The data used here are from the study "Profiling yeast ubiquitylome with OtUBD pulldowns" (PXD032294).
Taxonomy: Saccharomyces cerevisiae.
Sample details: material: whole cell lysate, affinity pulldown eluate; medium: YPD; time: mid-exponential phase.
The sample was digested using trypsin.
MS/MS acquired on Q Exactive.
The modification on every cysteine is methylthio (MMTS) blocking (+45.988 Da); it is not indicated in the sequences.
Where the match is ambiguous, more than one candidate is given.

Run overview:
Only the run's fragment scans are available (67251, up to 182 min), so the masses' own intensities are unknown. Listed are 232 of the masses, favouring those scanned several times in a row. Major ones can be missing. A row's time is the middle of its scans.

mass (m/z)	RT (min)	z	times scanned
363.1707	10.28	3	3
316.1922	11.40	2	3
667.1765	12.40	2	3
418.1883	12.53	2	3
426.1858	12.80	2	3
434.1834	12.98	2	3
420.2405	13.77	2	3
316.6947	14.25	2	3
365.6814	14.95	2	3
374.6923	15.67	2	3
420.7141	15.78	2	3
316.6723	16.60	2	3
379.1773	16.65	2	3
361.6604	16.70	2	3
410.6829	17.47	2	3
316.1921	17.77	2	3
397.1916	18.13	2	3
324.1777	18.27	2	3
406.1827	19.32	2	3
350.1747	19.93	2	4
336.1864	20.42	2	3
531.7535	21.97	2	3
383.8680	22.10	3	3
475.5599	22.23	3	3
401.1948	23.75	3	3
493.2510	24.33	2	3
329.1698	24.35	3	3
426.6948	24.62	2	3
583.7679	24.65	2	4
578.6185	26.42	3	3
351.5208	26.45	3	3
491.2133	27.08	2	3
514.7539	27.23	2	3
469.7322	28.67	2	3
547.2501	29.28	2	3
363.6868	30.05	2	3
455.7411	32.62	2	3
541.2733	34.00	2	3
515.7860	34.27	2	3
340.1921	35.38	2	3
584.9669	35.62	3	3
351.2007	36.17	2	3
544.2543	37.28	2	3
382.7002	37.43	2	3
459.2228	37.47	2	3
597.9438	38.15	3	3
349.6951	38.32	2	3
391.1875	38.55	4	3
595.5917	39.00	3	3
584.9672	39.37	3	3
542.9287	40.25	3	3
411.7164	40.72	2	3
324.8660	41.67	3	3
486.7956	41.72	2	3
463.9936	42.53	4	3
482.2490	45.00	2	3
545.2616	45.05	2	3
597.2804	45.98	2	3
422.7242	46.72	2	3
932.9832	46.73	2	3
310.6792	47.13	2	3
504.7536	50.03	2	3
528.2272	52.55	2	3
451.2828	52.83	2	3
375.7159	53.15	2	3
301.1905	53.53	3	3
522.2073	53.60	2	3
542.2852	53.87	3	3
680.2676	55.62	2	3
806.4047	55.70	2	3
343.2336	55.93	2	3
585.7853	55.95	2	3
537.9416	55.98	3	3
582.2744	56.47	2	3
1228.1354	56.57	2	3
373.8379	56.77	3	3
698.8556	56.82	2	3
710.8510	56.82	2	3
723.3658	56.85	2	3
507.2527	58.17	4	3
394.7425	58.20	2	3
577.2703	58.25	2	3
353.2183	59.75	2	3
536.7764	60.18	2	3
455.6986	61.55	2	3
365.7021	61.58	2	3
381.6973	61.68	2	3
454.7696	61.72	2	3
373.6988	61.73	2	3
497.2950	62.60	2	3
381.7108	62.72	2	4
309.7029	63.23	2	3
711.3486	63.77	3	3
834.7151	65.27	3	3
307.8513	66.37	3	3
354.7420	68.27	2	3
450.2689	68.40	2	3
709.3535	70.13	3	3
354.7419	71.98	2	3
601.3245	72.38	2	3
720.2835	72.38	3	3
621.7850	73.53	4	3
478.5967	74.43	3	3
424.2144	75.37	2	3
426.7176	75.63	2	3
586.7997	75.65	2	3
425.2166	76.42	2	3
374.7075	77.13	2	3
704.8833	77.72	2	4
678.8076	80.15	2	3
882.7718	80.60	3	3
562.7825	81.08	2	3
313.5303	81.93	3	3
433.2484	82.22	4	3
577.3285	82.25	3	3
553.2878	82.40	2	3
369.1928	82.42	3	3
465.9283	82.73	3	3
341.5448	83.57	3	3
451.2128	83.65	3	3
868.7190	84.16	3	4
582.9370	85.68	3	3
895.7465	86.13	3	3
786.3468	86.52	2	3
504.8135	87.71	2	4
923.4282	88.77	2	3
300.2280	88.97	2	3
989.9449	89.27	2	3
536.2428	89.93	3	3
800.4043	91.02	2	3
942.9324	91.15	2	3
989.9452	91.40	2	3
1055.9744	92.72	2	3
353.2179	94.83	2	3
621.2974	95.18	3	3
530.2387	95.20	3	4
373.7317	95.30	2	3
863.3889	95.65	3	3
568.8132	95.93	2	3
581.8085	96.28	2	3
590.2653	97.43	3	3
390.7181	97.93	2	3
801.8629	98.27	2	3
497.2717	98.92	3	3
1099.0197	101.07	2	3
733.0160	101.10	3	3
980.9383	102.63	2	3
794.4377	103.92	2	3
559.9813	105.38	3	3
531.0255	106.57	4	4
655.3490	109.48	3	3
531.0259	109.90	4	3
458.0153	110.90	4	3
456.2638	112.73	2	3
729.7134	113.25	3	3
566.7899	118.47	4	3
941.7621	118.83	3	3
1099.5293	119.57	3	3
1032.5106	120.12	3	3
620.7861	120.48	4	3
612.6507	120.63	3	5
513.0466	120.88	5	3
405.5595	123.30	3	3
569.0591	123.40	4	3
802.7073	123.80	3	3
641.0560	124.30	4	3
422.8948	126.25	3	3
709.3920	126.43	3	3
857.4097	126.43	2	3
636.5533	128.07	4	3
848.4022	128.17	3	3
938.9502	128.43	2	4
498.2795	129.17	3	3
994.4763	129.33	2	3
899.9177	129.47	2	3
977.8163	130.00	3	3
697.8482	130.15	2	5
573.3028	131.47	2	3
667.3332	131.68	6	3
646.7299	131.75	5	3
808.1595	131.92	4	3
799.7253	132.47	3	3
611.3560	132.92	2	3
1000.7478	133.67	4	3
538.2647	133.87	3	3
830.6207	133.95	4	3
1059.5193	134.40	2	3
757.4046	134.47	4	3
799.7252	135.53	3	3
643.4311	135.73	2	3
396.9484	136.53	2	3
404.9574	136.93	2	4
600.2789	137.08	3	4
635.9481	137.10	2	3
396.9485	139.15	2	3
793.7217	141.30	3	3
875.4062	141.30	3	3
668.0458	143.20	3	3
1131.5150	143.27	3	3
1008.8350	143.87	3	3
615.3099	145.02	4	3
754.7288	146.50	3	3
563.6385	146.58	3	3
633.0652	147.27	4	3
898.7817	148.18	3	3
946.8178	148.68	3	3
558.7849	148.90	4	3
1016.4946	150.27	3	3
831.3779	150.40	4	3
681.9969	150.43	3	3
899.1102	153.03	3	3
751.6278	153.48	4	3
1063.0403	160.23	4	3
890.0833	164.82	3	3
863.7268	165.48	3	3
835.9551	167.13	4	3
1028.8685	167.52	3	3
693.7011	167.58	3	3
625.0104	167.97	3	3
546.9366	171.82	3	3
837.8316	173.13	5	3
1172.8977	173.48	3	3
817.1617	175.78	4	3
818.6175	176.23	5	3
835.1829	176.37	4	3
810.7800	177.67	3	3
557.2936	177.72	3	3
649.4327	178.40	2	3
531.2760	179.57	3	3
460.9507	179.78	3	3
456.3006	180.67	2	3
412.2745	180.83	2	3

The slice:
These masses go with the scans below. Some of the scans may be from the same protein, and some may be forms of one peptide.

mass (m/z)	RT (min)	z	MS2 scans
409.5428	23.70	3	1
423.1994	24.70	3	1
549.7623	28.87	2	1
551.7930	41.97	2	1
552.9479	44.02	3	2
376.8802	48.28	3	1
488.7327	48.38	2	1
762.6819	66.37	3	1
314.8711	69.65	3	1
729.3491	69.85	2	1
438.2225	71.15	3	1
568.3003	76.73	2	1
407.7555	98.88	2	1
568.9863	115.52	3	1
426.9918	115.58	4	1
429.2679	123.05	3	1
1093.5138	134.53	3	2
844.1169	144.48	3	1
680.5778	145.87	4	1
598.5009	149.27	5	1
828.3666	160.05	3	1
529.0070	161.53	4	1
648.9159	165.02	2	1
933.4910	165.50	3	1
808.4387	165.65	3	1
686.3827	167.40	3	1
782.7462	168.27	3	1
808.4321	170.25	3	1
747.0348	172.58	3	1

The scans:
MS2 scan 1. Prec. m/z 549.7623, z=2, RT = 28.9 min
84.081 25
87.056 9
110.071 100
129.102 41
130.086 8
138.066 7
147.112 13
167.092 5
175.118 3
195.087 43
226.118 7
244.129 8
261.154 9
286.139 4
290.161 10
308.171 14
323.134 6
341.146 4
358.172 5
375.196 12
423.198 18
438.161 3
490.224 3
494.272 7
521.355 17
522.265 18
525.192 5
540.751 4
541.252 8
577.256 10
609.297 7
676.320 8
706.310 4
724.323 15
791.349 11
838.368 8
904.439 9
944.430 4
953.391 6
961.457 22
Peptide candidates:
* HGIDVSDNNK (99%)
Source protein: Endoplasmic reticulum chaperone BiP (KAR2, P16474)
Peak labels: 147.112 -> y1; 261.154 -> y2; 375.196 -> y3; 490.224 -> y4; 577.256 -> y5; 676.320 -> y6; 791.349 -> y7; 904.439 -> y8; 961.457 -> y9; 195.087 -> b2; 308.171 -> b3; 423.198 -> b4; 522.265 -> b5; 609.297 -> b6; 724.323 -> b7; 838.368 -> b8; 129.102 -> y1-H2O; 130.086 -> y1-NH3; 244.129 -> y2-NH3; 358.172 -> y3-NH3; 944.430 -> y9-NH3; 290.161 -> b3-H2O; 706.310 -> b7-H2O; 167.092 -> a2; 494.272 -> a5; 540.751 -> precursor-H2O^2; 541.252 -> precursor-NH3^2; 286.139 -> int GID; 84.081 -> imm. K-NH3; 87.056 -> imm. N; 110.071 -> imm. H

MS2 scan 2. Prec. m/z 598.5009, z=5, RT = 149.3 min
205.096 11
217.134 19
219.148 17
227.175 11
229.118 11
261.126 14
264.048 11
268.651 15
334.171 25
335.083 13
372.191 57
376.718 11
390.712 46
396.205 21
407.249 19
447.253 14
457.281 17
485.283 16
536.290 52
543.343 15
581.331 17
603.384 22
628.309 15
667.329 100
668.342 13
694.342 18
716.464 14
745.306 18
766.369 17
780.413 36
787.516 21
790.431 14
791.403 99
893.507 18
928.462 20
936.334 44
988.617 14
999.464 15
Peptide candidates:
* LRHEMILVCNAIQHDLQHPNEYIR (90%)
Source protein: Coatomer subunit beta (SEC26, P41810)
Peak labels: 694.342 -> y5; 791.403 -> y6; 396.205 -> y6^2; 928.462 -> y7; 407.249 -> b3; 536.290 -> b4; 268.651 -> b4^2; 667.329 -> b5; 334.171 -> b5^2; 780.413 -> b6; 390.712 -> b6^2; 893.507 -> b7; 447.253 -> b7^2; 628.309 -> b10^2; 766.369 -> y12-H2O^2; 227.175 -> int IL; 229.118 -> int DL; 264.048 -> int CN; 335.083 -> int CNA; 457.281 -> int MILV

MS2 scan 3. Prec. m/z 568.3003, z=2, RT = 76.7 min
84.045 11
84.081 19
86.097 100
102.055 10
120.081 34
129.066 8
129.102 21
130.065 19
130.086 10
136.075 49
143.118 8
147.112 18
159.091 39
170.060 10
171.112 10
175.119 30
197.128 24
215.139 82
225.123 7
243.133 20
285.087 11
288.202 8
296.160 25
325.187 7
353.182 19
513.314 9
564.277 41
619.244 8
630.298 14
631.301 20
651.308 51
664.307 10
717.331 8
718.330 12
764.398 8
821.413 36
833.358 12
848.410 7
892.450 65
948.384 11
Peptide candidates:
* YNEGEIAIVK (30%)
Source protein: DNA polymerase alpha-associated DNA helicase A (HCS1, P34243), if the peptide is right
Peak labels: 147.112 -> y1; 129.102 -> y1-H2O; 130.086 -> y1-NH3; 84.045 -> imm. E-H2O; 84.081 -> imm. K-NH3; 86.097 -> imm. L/I; 102.055 -> imm. E; 136.075 -> imm. Y

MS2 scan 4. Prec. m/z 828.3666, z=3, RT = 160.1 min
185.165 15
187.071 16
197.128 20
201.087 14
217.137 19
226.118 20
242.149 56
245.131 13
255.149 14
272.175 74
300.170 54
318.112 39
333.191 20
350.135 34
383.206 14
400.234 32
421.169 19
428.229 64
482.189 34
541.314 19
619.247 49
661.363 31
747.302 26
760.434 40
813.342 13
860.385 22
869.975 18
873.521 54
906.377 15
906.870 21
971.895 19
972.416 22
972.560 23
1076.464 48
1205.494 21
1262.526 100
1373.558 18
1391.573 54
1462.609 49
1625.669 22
Peptide candidates:
* GALWIMGEYAEGESEIQHCWK (99%)
Source protein: Coatomer subunit beta (SEC26, P41810)
Peak labels: 333.191 -> y2; 482.189 -> y3; 619.247 -> y4; 747.302 -> y5; 860.385 -> y6; 1076.464 -> y8; 1205.494 -> y9; 1262.526 -> y10; 1391.573 -> y11; 1462.609 -> y12; 1625.669 -> y13; 813.342 -> y13^2; 906.377 -> y15^2; 971.895 -> y16^2; 242.149 -> b3; 428.229 -> b4; 541.314 -> b5; 972.416 -> y7-NH3; 1373.558 -> y11-H2O; 400.234 -> a4; 187.071 -> int GE; 201.087 -> int AE; 217.137 -> int IM-CO; 245.131 -> int IM; 272.175 -> int LW-CO; 300.170 -> int LW; 318.112 -> int MGE; 350.135 -> int GEY; 421.169 -> int GEYA

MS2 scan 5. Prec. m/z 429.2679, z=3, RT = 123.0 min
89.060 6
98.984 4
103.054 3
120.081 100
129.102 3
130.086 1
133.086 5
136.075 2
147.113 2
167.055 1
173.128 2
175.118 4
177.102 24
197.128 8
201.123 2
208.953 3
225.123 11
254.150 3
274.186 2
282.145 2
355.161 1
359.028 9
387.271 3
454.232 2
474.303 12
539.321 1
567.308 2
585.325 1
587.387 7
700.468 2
Peptide candidates:
* EKDVIILSLVR via the M+1 peak (99%)
Source protein: DNA polymerase alpha-associated DNA helicase A (HCS1, P34243)
Peak labels: 175.118 -> y1; 274.186 -> y2; 387.271 -> y3; 474.303 -> y4; 587.387 -> y5; 700.468 -> y6; 585.325 -> b5; 355.161 -> b3-H2O; 454.232 -> b4-H2O; 567.308 -> b5-H2O

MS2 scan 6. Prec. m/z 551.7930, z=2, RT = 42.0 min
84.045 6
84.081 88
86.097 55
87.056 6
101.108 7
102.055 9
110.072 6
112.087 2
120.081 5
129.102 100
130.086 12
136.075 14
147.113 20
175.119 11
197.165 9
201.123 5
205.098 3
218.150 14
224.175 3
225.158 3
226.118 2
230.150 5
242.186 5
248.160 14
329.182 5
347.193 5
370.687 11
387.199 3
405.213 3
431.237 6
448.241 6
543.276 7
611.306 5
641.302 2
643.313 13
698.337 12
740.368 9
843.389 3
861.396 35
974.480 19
Peptide candidates:
* KLYSYTEAK (99%)
Source protein: Diphosphoinositol polyphosphate phosphohydrolase DDP1 (DDP1, Q99321)
Peak labels: 147.113 -> y1; 218.150 -> y2; 347.193 -> y3; 448.241 -> y4; 611.306 -> y5; 698.337 -> y6; 861.396 -> y7; 974.480 -> y8; 242.186 -> b2; 129.102 -> y1-H2O; 130.086 -> y1-NH3; 201.123 -> y2-NH3; 329.182 -> y3-H2O; 843.389 -> y7-H2O; 224.175 -> b2-H2O; 225.158 -> b2-NH3; 101.108 -> a1; 543.276 -> precursor-NH3^2; 84.045 -> imm. E-H2O; 84.081 -> imm. K-NH3; 86.097 -> imm. L/I; 102.055 -> imm. E; 136.075 -> imm. Y

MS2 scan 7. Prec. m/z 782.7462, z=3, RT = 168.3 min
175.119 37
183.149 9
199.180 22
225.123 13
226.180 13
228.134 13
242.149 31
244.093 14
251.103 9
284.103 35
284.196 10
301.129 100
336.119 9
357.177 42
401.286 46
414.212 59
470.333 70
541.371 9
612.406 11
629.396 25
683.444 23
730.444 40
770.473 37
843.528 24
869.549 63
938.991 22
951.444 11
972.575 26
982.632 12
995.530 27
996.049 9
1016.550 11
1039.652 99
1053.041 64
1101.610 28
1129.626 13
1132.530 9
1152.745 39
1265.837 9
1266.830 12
Peptide candidates: unknown

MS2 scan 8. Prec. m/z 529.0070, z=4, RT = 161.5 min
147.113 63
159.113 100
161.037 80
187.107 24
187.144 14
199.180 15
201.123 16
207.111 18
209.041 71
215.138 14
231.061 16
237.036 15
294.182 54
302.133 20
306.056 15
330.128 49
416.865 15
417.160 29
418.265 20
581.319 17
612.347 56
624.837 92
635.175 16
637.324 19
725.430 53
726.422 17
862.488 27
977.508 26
Peptide candidates:
* SCSVDDVLSALDHIGHSALK (90%)
Source protein: DNA polymerase epsilon subunit D (DPB4, Q04603)
Peak labels: 147.113 -> y1; 418.265 -> y4; 612.347 -> y6; 725.430 -> y7; 862.488 -> y8; 977.508 -> y9; 581.319 -> y11^2; 624.837 -> y12^2; 237.036 -> b2; 201.123 -> y4-NH3^2; 306.056 -> b3-H2O; 635.175 -> b6-H2O; 209.041 -> a2; 159.113 -> int SV-CO; 187.107 -> int SV; 231.061 -> int DD; 302.133 -> int SVD; 330.128 -> int VDD; 417.160 -> int SVDD

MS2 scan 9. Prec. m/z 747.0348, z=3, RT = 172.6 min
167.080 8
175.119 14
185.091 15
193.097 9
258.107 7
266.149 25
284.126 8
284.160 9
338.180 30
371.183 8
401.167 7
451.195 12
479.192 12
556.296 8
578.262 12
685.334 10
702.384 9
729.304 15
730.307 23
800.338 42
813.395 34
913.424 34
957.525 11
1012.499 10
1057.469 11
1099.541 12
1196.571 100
Peptide candidates:
* EAELLEQMVPSVLACLEYR (99%)
Source protein: Coatomer subunit beta (SEC26, P41810)
Peak labels: 175.119 -> y1; 338.180 -> y2; 729.304 -> y5; 800.338 -> y6; 913.424 -> y7; 1012.499 -> y8; 1099.541 -> y9; 1196.571 -> y10; 556.296 -> b5; 685.334 -> b6; 813.395 -> b7; 167.080 -> int PS-H2O; 185.091 -> int PS; 258.107 -> int EQ; 266.149 -> int VPS-H2O; 284.160 -> int VPS

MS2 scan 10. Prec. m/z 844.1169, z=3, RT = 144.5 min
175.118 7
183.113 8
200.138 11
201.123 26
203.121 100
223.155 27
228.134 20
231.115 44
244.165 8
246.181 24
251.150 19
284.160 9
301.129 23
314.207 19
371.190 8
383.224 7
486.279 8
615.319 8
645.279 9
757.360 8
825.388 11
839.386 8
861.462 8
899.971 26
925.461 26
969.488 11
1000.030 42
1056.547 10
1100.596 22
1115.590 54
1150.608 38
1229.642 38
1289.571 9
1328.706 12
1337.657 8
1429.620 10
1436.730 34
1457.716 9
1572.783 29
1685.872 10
Peptide candidates:
* VMTSISILLDEVNPEEKKEEVK (90%)
Source protein: Coatomer subunit beta (SEC26, P41810)
Peak labels: 246.181 -> y2; 1115.590 -> y9; 1229.642 -> y10; 615.319 -> y10^2; 1328.706 -> y11; 1572.783 -> y13; 1685.872 -> y14; 899.971 -> y15^2; 1000.030 -> y17^2; 1150.608 -> y20^2; 231.115 -> b2; 203.121 -> a2; 183.113 -> int SI-H2O; 201.123 -> int SI; 314.207 -> int ISI

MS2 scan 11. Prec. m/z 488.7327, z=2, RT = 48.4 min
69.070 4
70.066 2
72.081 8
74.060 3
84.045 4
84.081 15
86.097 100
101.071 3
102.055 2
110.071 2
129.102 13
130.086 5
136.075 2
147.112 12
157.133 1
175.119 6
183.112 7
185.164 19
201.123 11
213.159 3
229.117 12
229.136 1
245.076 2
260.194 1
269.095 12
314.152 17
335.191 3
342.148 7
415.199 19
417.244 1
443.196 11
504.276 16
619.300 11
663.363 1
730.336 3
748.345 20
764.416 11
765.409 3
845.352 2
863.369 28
Peptide candidates:
* IDEDSLER (99%)
Source protein: Coatomer subunit beta (SEC26, P41810)
Peak labels: 175.119 -> y1; 417.244 -> y3; 504.276 -> y4; 619.300 -> y5; 748.345 -> y6; 863.369 -> y7; 229.117 -> b2; 730.336 -> y6-H2O; 201.123 -> a2; 245.076 -> int DE; 84.045 -> imm. E-H2O; 86.097 -> imm. L/I; 102.055 -> imm. E

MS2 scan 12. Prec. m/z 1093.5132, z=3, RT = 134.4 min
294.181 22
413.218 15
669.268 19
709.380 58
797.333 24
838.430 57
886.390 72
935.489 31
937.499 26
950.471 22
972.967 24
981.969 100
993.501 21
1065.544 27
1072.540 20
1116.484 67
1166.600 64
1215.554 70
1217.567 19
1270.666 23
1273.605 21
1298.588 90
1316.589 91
Peptide candidates: unknown

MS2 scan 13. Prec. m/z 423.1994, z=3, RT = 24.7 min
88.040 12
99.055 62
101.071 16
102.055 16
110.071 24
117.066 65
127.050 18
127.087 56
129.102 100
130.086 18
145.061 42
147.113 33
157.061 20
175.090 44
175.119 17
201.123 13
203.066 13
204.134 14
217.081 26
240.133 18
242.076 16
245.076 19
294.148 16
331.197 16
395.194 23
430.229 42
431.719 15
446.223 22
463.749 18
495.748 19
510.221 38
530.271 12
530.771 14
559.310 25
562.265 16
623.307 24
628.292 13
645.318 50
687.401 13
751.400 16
Peptide candidates:
* GSDEQKIDTM(ox)K (99%)
Source protein: Coatomer subunit beta (SEC26, P41810)
Peak labels: 147.113 -> y1; 294.148 -> y2; 395.194 -> y3; 510.221 -> y4; 623.307 -> y5; 751.400 -> y6; 562.265 -> y9^2; 145.061 -> b2; 129.102 -> y1-H2O; 130.086 -> y1-NH3; 331.197 -> y3-CH4SO; 446.223 -> y4-CH4SO; 559.310 -> y5-CH4SO; 687.401 -> y6-CH4SO; 431.719 -> y7-NH3^2; 495.748 -> y8-H2O^2; 530.271 -> y9-CH4SO^2; 127.050 -> b2-H2O; 242.076 -> b3-H2O; 117.066 -> a2; 88.040 -> imm. D; 101.071 -> imm. Q; 102.055 -> imm. E; 530.771 -> y9-CH4SO^2+i

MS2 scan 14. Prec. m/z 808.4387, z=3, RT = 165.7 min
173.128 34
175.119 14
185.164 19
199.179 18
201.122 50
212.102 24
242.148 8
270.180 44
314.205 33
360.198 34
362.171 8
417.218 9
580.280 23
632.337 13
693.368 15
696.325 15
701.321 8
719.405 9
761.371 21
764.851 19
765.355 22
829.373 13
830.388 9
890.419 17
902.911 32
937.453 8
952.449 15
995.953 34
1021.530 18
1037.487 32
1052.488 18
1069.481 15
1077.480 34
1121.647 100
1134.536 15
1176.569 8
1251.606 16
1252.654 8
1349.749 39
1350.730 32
Peptide candidates:
* SILVTM(ox)LEGNPMPELLMHIIR (85%)
Source protein: Coatomer subunit beta (SEC26, P41810)
Peak labels: 175.119 -> y1; 1121.647 -> y9; 1349.749 -> y11; 201.122 -> b2; 314.205 -> b3; 173.128 -> a2; 362.171 -> int TM(ox)L

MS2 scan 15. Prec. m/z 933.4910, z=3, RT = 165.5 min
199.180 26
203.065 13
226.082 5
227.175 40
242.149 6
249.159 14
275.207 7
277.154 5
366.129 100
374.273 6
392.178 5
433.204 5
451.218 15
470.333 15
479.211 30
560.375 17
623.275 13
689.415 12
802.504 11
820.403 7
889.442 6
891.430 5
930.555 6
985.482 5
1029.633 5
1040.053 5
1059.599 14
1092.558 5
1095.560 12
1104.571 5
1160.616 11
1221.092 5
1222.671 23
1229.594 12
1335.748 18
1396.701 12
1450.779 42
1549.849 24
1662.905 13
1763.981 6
Peptide candidates:
* SDYILQNNSTLVDLYEQIESVVKK (99%)
Source protein: Dephospho-CoA kinase CAB5 (CAB5, Q03941)
Peak labels: 275.207 -> y2; 374.273 -> y3; 560.375 -> y5; 689.415 -> y6; 802.504 -> y7; 930.555 -> y8; 1059.599 -> y9; 1222.671 -> y10; 1335.748 -> y11; 1450.779 -> y12; 1549.849 -> y13; 1662.905 -> y14; 1763.981 -> y15; 1040.053 -> y18^2; 1160.616 -> y20^2; 203.065 -> b2; 366.129 -> b3; 479.211 -> b4; 1095.560 -> y19-NH3^2; 451.218 -> a4; 199.180 -> int IL-CO; 227.175 -> int IL; 242.149 -> int LQ; 249.159 -> int YI-CO; 277.154 -> int YI; 392.178 -> int DYI

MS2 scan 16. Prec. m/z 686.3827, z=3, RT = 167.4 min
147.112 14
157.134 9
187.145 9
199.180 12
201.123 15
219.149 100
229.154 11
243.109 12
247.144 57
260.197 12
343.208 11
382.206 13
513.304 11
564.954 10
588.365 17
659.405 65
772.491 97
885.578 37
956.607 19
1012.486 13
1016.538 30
Peptide candidates:
* FVLSGDFYTAAILANTIIK (99%)
Source protein: Coatomer subunit beta (SEC26, P41810)
Peak labels: 147.112 -> y1; 260.197 -> y2; 187.145 -> y3^2; 588.365 -> y5; 659.405 -> y6; 772.491 -> y7; 885.578 -> y8; 956.607 -> y9; 247.144 -> b2; 229.154 -> y4-NH3^2; 1012.486 -> b9-H2O; 219.149 -> a2; 201.123 -> int LS

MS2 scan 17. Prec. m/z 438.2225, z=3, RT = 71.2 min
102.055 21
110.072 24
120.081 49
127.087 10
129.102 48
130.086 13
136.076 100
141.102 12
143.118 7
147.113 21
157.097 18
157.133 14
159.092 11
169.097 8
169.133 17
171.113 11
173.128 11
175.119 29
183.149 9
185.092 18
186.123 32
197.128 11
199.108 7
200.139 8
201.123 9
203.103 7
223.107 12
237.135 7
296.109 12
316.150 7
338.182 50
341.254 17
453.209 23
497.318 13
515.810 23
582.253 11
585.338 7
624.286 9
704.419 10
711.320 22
Peptide candidates:
* KLVFNEEDYR (99%)
Source protein: Arrestin-related trafficking adapter 10 (ART10, P18634)
Peak labels: 175.119 -> y1; 338.182 -> y2; 453.209 -> y3; 582.253 -> y4; 341.254 -> b3; 585.338 -> b5-NH3; 102.055 -> imm. E; 120.081 -> imm. F; 136.076 -> imm. Y

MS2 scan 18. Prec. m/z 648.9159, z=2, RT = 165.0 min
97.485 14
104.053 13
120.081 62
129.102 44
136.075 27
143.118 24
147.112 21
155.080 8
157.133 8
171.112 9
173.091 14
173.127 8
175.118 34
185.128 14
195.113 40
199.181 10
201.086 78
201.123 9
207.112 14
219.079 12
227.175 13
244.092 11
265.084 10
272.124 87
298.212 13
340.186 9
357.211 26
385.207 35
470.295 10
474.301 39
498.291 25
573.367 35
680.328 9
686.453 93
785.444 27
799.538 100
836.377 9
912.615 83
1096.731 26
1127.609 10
Peptide candidates:
* AEALLILVSIVR (99%)
Source protein: Coatomer subunit beta (SEC26, P41810)
Peak labels: 175.118 -> y1; 474.301 -> y4; 573.367 -> y5; 686.453 -> y6; 799.538 -> y7; 912.615 -> y8; 1096.731 -> y10; 201.086 -> b2; 272.124 -> b3; 385.207 -> b4; 498.291 -> b5; 173.091 -> a2; 357.211 -> a4; 470.295 -> a5; 157.133 -> int AL-CO; 173.127 -> int SI-CO; 185.128 -> int AL; 199.181 -> int LL-CO; 201.123 -> int SI; 227.175 -> int LL; 298.212 -> int ALL

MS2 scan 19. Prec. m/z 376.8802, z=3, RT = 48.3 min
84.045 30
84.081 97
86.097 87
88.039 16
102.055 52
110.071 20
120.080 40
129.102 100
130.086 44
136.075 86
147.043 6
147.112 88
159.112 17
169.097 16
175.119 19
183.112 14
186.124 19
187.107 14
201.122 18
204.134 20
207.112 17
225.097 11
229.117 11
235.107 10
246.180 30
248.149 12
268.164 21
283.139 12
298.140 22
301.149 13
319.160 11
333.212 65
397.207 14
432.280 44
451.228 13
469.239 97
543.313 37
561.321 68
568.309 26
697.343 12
Peptide candidates:
* DGKPAVEVSVK (99%)
Source protein: Endoplasmic reticulum chaperone BiP (KAR2, P16474)
Peak labels: 147.112 -> y1; 246.180 -> y2; 333.212 -> y3; 432.280 -> y4; 561.321 -> y5; 301.149 -> b3; 469.239 -> b5; 568.309 -> b6; 697.343 -> b7; 129.102 -> y1-H2O; 130.086 -> y1-NH3; 543.313 -> y5-H2O; 283.139 -> b3-H2O; 451.228 -> b5-H2O; 88.039 -> a1; 159.112 -> int VS-CO; 169.097 -> int PA; 186.124 -> int GK; 187.107 -> int VS; 201.122 -> int VE-CO; 229.117 -> int VE; 268.164 -> int PAV; 397.207 -> int PAVE; 84.045 -> imm. E-H2O; 84.081 -> imm. K-NH3; 102.055 -> imm. E

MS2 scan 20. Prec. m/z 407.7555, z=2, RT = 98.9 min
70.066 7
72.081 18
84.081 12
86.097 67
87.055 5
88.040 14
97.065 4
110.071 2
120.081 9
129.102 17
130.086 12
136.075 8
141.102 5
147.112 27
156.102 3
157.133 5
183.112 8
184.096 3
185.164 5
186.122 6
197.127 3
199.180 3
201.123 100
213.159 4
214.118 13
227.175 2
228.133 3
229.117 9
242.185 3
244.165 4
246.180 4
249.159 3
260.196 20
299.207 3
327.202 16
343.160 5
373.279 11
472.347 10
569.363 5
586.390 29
Peptide candidates:
* DLNVLLK (99%)
Source protein: Serine/threonine-protein phosphatase T (PPT1, P53043)
Peak labels: 147.112 -> y1; 260.196 -> y2; 373.279 -> y3; 472.347 -> y4; 586.390 -> y5; 229.117 -> b2; 343.160 -> b3; 129.102 -> y1-H2O; 130.086 -> y1-NH3; 242.185 -> y2-H2O; 569.363 -> y5-NH3; 88.040 -> a1; 201.123 -> a2; 185.164 -> int VL-CO; 186.122 -> int NV-CO; 199.180 -> int LL-CO; 213.159 -> int VL; 214.118 -> int NV; 227.175 -> int LL; 228.133 -> int LN; 327.202 -> int LNV; 72.081 -> imm. V; 84.081 -> imm. K-NH3; 86.097 -> imm. L/I; 87.055 -> imm. N

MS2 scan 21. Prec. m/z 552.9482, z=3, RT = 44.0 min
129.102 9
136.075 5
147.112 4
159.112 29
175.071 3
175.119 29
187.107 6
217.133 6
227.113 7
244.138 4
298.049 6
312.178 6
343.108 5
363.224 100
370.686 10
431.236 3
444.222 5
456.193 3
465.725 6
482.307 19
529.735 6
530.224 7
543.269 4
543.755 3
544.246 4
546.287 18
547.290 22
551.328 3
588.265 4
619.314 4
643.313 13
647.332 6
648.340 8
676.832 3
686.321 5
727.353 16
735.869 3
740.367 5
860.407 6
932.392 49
Peptide candidates:
* SVTDEERDSRPPIR (90%)
Source protein: Coatomer subunit beta (SEC26, P41810)
Peak labels: 175.119 -> y1; 482.307 -> y4; 363.224 -> y6^2; 735.869 -> y12^2; 187.107 -> b2; 932.392 -> b8; 588.265 -> b10^2; 619.314 -> y10-NH3^2; 676.832 -> y11-NH3^2; 727.353 -> y12-NH3^2; 159.112 -> a2; 244.138 -> int SR

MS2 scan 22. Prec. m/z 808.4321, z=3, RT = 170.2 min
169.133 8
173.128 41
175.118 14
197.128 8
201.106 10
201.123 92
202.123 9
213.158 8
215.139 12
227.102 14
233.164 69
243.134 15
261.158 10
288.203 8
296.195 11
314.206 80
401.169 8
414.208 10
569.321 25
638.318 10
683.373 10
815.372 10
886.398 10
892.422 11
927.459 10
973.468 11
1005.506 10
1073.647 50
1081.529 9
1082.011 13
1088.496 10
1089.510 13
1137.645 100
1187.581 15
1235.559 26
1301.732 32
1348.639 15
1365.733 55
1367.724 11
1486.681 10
The same precursor as scan 14, but 5 min later. A modification may sit on another residue here, which would move the fragments between the two sites. The peaks in common include scan 14's b2, b3 and y1.
Peptide candidates:
* SILVTMLEGNPMPELLM(ox)HIIR (90%)
Source protein: Coatomer subunit beta (SEC26, P41810)
Peak labels: 175.118 -> y1; 288.203 -> y2; 1137.645 -> y9; 569.321 -> y9^2; 1365.733 -> y11; 683.373 -> y11^2; 201.123 -> b2; 314.206 -> b3; 1073.647 -> y9-CH4SO; 1301.732 -> y11-CH4SO; 296.195 -> b3-H2O; 173.128 -> a2; 213.158 -> int LV; 215.139 -> int LE-CO; 227.102 -> int PE; 243.134 -> int LE

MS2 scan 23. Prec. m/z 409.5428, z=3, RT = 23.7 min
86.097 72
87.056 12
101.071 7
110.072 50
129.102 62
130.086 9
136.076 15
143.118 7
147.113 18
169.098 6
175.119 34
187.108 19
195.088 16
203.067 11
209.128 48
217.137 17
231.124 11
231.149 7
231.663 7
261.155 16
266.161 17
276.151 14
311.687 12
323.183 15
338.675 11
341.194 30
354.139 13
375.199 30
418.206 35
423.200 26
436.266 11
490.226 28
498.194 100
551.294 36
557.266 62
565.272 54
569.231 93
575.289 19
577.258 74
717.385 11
Relative to scan 1, this peptide measures about 128.10 Da heavier. Shared peaks include scan 1's y1, y2, y3, y4 and y5. Shifted by that mass: that scan's b2 to 323.183 (b3 here), b3 to 436.266 (b4 here), b4 to 551.294 (b5 here).
Peptide candidates:
* KHGIDVSDNNK (99%)
Source protein: Endoplasmic reticulum chaperone BiP (KAR2, P16474)
Peak labels: 147.113 -> y1; 261.155 -> y2; 375.199 -> y3; 490.226 -> y4; 577.258 -> y5; 266.161 -> b2; 323.183 -> b3; 436.266 -> b4; 551.294 -> b5; 276.151 -> b5^2; 129.102 -> y1-H2O; 130.086 -> y1-NH3; 418.206 -> b8-NH3^2; 423.200 -> int HGID; 86.097 -> imm. L/I; 87.056 -> imm. N; 110.072 -> imm. H

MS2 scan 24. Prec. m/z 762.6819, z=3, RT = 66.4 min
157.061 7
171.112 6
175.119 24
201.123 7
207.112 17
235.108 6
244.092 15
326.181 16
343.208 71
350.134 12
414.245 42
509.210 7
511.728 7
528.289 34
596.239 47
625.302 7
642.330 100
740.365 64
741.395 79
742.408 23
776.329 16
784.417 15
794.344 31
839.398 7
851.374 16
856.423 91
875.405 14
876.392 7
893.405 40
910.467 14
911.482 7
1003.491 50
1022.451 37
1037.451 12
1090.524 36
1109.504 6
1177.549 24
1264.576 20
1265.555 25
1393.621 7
Peptide candidates:
* NEQHSPTVESSSFDVNNAPAR (99%)
Source protein: Protein RCR2 (RCR2, Q03446)
Peak labels: 175.119 -> y1; 343.208 -> y3; 414.245 -> y4; 528.289 -> y5; 642.330 -> y6; 741.395 -> y7; 856.423 -> y8; 1003.491 -> y9; 1090.524 -> y10; 1177.549 -> y11; 1264.576 -> y12; 1393.621 -> y13; 244.092 -> b2; 509.210 -> b4; 596.239 -> b5; 794.344 -> b7; 893.405 -> b8; 1022.451 -> b9; 511.728 -> b9^2; 326.181 -> y3-NH3; 625.302 -> y6-NH3; 839.398 -> y8-NH3; 776.329 -> b7-H2O; 875.405 -> b8-H2O; 876.392 -> b8-NH3; 201.123 -> int TV; 207.112 -> int SF-CO; 235.108 -> int SF; 350.134 -> int SFD

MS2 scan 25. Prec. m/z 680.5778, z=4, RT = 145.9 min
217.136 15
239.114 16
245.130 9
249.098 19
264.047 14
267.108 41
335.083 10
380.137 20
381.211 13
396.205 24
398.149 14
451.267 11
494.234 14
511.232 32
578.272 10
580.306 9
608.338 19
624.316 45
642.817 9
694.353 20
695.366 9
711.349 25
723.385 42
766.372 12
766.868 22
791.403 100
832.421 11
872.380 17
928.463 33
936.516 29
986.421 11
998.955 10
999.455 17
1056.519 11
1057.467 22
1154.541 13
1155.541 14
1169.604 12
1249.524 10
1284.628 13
Against scan 2, the neutral mass is about 269.19 Da lighter. Shared peaks include that scan's y5, y6, y6^2 and y7. Shifted by that mass: that scan's b4 to 267.108 (b2 here), b5 to 398.149 (b3 here), b6 to 511.232 (b4 here), b7 to 624.316 (b5 here).
Peptide candidates:
* HEMILVCNAIQHDLQHPNEYIR (99%)
Source protein: Coatomer subunit beta (SEC26, P41810)
Peak labels: 451.267 -> y3; 580.306 -> y4; 694.353 -> y5; 791.403 -> y6; 396.205 -> y6^2; 928.463 -> y7; 1056.519 -> y8; 1169.604 -> y9; 1284.628 -> y10; 642.817 -> y10^2; 711.349 -> y11^2; 998.955 -> y16^2; 267.108 -> b2; 398.149 -> b3; 511.232 -> b4; 624.316 -> b5; 723.385 -> b6; 872.380 -> b7; 986.421 -> b8; 1057.467 -> b9; 766.372 -> y12-H2O^2; 766.868 -> y12-NH3^2; 249.098 -> b2-H2O; 380.137 -> b3-H2O; 239.114 -> a2; 217.136 -> int MI-CO; 245.130 -> int MI; 264.047 -> int CN; 335.083 -> int CNA; 494.234 -> int IQHD; 999.455 -> y16^2+i

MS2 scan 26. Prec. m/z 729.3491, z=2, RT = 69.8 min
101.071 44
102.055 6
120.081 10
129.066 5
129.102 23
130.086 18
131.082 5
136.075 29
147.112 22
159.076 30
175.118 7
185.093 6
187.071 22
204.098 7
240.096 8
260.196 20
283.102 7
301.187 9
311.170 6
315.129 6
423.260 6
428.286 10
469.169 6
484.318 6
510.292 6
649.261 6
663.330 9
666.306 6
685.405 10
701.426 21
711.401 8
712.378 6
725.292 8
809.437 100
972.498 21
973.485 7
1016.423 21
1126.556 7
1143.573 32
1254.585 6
Peptide candidates:
* DAQGNYPTTSYIK (99%)
Source protein: DNA polymerase epsilon subunit D (DPB4, Q04603)
Peak labels: 147.112 -> y1; 260.196 -> y2; 423.260 -> y3; 510.292 -> y4; 712.378 -> y6; 809.437 -> y7; 972.498 -> y8; 1143.573 -> y10; 187.071 -> b2; 315.129 -> b3; 649.261 -> b6; 129.102 -> y1-H2O; 130.086 -> y1-NH3; 1126.556 -> y10-NH3; 1254.585 -> y11-NH3; 663.330 -> y12-NH3^2; 469.169 -> b5-NH3; 159.076 -> a2; 101.071 -> imm. Q; 136.075 -> imm. Y

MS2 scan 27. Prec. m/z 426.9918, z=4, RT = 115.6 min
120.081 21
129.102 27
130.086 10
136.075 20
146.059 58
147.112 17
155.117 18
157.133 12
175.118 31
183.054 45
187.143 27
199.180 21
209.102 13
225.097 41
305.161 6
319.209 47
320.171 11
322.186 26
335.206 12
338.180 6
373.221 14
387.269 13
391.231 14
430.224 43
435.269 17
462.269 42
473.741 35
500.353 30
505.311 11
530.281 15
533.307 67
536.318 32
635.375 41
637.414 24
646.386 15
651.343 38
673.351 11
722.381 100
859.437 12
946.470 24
Peptide candidates:
* KYVAAIISHADTLFR (99%)
Source protein: Serine/threonine-protein phosphatase T (PPT1, P53043)
Peak labels: 175.118 -> y1; 322.186 -> y2; 435.269 -> y3; 536.318 -> y4; 651.343 -> y5; 722.381 -> y6; 859.437 -> y7; 430.224 -> y7^2; 946.470 -> y8; 473.741 -> y8^2; 530.281 -> y9^2; 391.231 -> b3; 462.269 -> b4; 533.307 -> b5; 646.386 -> b6; 305.161 -> y2-NH3; 373.221 -> b3-H2O; 505.311 -> a5; 209.102 -> int HA; 225.097 -> int SH; 320.171 -> int ISH-H2O; 338.180 -> int ISH; 120.081 -> imm. F; 136.075 -> imm. Y

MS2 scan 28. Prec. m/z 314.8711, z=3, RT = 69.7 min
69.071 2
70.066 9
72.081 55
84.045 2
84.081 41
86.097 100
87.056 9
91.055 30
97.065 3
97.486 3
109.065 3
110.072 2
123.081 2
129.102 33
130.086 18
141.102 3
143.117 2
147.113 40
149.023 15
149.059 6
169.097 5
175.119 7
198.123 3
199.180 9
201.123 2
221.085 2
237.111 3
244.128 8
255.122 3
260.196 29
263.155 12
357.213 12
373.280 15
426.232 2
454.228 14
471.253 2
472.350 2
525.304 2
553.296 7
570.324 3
Relative to scan 20, this peptide measures about 128.10 Da heavier. The peaks in common include scan 20's y1, y2, y3 and y4. Shifted by that mass: that scan's b2 to 357.213 (b3 here), b3 to 471.253 (b4 here).
Peptide candidates:
* KDLNVLLK (99%)
Source protein: Serine/threonine-protein phosphatase T (PPT1, P53043)
Peak labels: 147.113 -> y1; 260.196 -> y2; 373.280 -> y3; 472.350 -> y4; 244.128 -> b2; 357.213 -> b3; 471.253 -> b4; 570.324 -> b5; 129.102 -> y1-H2O; 130.086 -> y1-NH3; 454.228 -> b4-NH3; 553.296 -> b5-NH3; 72.081 -> imm. V; 84.081 -> imm. K-NH3; 86.097 -> imm. L/I; 87.056 -> imm. N

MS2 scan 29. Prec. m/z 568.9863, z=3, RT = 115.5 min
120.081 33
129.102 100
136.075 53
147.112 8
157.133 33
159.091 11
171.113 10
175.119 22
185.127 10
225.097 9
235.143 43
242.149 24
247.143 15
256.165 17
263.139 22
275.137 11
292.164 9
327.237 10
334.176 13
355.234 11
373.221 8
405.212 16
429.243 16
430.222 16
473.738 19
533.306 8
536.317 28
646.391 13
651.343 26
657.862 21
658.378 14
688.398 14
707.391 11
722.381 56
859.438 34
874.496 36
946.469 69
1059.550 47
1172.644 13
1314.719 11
The same neutral mass as scan 27, at another charge and at about the same time. Shared peaks include that scan's y1, y4, y5, y6, y7, y7^2, y8 and y8^2.
Peptide candidates:
* KYVAAIISHADTLFR (99%)
Source protein: Serine/threonine-protein phosphatase T (PPT1, P53043)
Peak labels: 175.119 -> y1; 536.317 -> y4; 651.343 -> y5; 722.381 -> y6; 859.438 -> y7; 430.222 -> y7^2; 946.469 -> y8; 473.738 -> y8^2; 1059.550 -> y9; 1172.644 -> y10; 1314.719 -> y12; 657.862 -> y12^2; 707.391 -> y13^2; 292.164 -> b2; 533.306 -> b5; 646.391 -> b6; 275.137 -> b2-NH3; 373.221 -> b3-H2O; 157.133 -> int AI-CO; 171.113 -> int VA; 185.127 -> int AI; 225.097 -> int SH; 235.143 -> int YV-CO; 242.149 -> int VAA; 256.165 -> int AAI; 263.139 -> int YV; 334.176 -> int YVA; 355.234 -> int VAAI; 405.212 -> int YVAA; 120.081 -> imm. F; 136.075 -> imm. Y

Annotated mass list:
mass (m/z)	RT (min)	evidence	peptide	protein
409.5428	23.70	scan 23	KHGIDVSDNNK	KAR2
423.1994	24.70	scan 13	GSDEQKIDTM(ox)K	SEC26
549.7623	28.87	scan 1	HGIDVSDNNK	KAR2
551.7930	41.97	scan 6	KLYSYTEAK	DDP1
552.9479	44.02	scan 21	SVTDEERDSRPPIR	SEC26
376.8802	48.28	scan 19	DGKPAVEVSVK	KAR2
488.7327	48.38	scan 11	IDEDSLER	SEC26
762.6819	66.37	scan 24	NEQHSPTVESSSFDVNNAPAR	RCR2
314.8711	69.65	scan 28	KDLNVLLK	PPT1
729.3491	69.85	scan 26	DAQGNYPTTSYIK	DPB4
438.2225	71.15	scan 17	KLVFNEEDYR	ART10
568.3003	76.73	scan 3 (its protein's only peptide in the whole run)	YNEGEIAIVK (only a guess)	HCS1, if the peptide is right (rests on one peptide)
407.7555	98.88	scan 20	DLNVLLK	PPT1
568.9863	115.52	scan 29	KYVAAIISHADTLFR	PPT1
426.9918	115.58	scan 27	KYVAAIISHADTLFR	PPT1
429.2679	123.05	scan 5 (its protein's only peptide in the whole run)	EKDVIILSLVR via the M+1 peak	HCS1 (rests on one peptide)
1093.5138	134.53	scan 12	no label	-
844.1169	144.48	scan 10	VMTSISILLDEVNPEEKKEEVK	SEC26
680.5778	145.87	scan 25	HEMILVCNAIQHDLQHPNEYIR	SEC26
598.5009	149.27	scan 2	LRHEMILVCNAIQHDLQHPNEYIR	SEC26
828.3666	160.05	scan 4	GALWIMGEYAEGESEIQHCWK	SEC26
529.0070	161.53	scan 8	SCSVDDVLSALDHIGHSALK	DPB4
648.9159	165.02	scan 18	AEALLILVSIVR	SEC26
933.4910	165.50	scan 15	SDYILQNNSTLVDLYEQIESVVKK	CAB5
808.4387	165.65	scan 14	SILVTM(ox)LEGNPMPELLMHIIR	SEC26
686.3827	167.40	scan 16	FVLSGDFYTAAILANTIIK	SEC26
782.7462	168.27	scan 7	no label	-
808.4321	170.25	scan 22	SILVTMLEGNPMPELLM(ox)HIIR	SEC26
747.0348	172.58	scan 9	EAELLEQMVPSVLACLEYR	SEC26

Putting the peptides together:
- Scans 1, 19 and 23: 3 peptides of Endoplasmic reticulum chaperone BiP (KAR2, P16474). These scans cover residues 144-154 and 293-303 of its 682 residues.
- Scans 2, 4, 9, 10, 11, 13, 14, 16, 18, 21, 22 and 25: 11 peptides of Coatomer subunit beta (SEC26, P41810). These scans cover residues 35-66, 96-119, 131-149, 458-478, 540-553, 555-573, 593-604 and 615-644 of its 973 residues.
- Scans 8 and 26: 2 peptides of DNA polymerase epsilon subunit D (DPB4, Q04603). These scans cover residues 9-21 and 89-108 of its 196 residues.
- Scans 20, 27, 28 and 29: 3 peptides of Serine/threonine-protein phosphatase T (PPT1, P53043). These scans cover residues 101-108 and 212-226 of its 513 residues.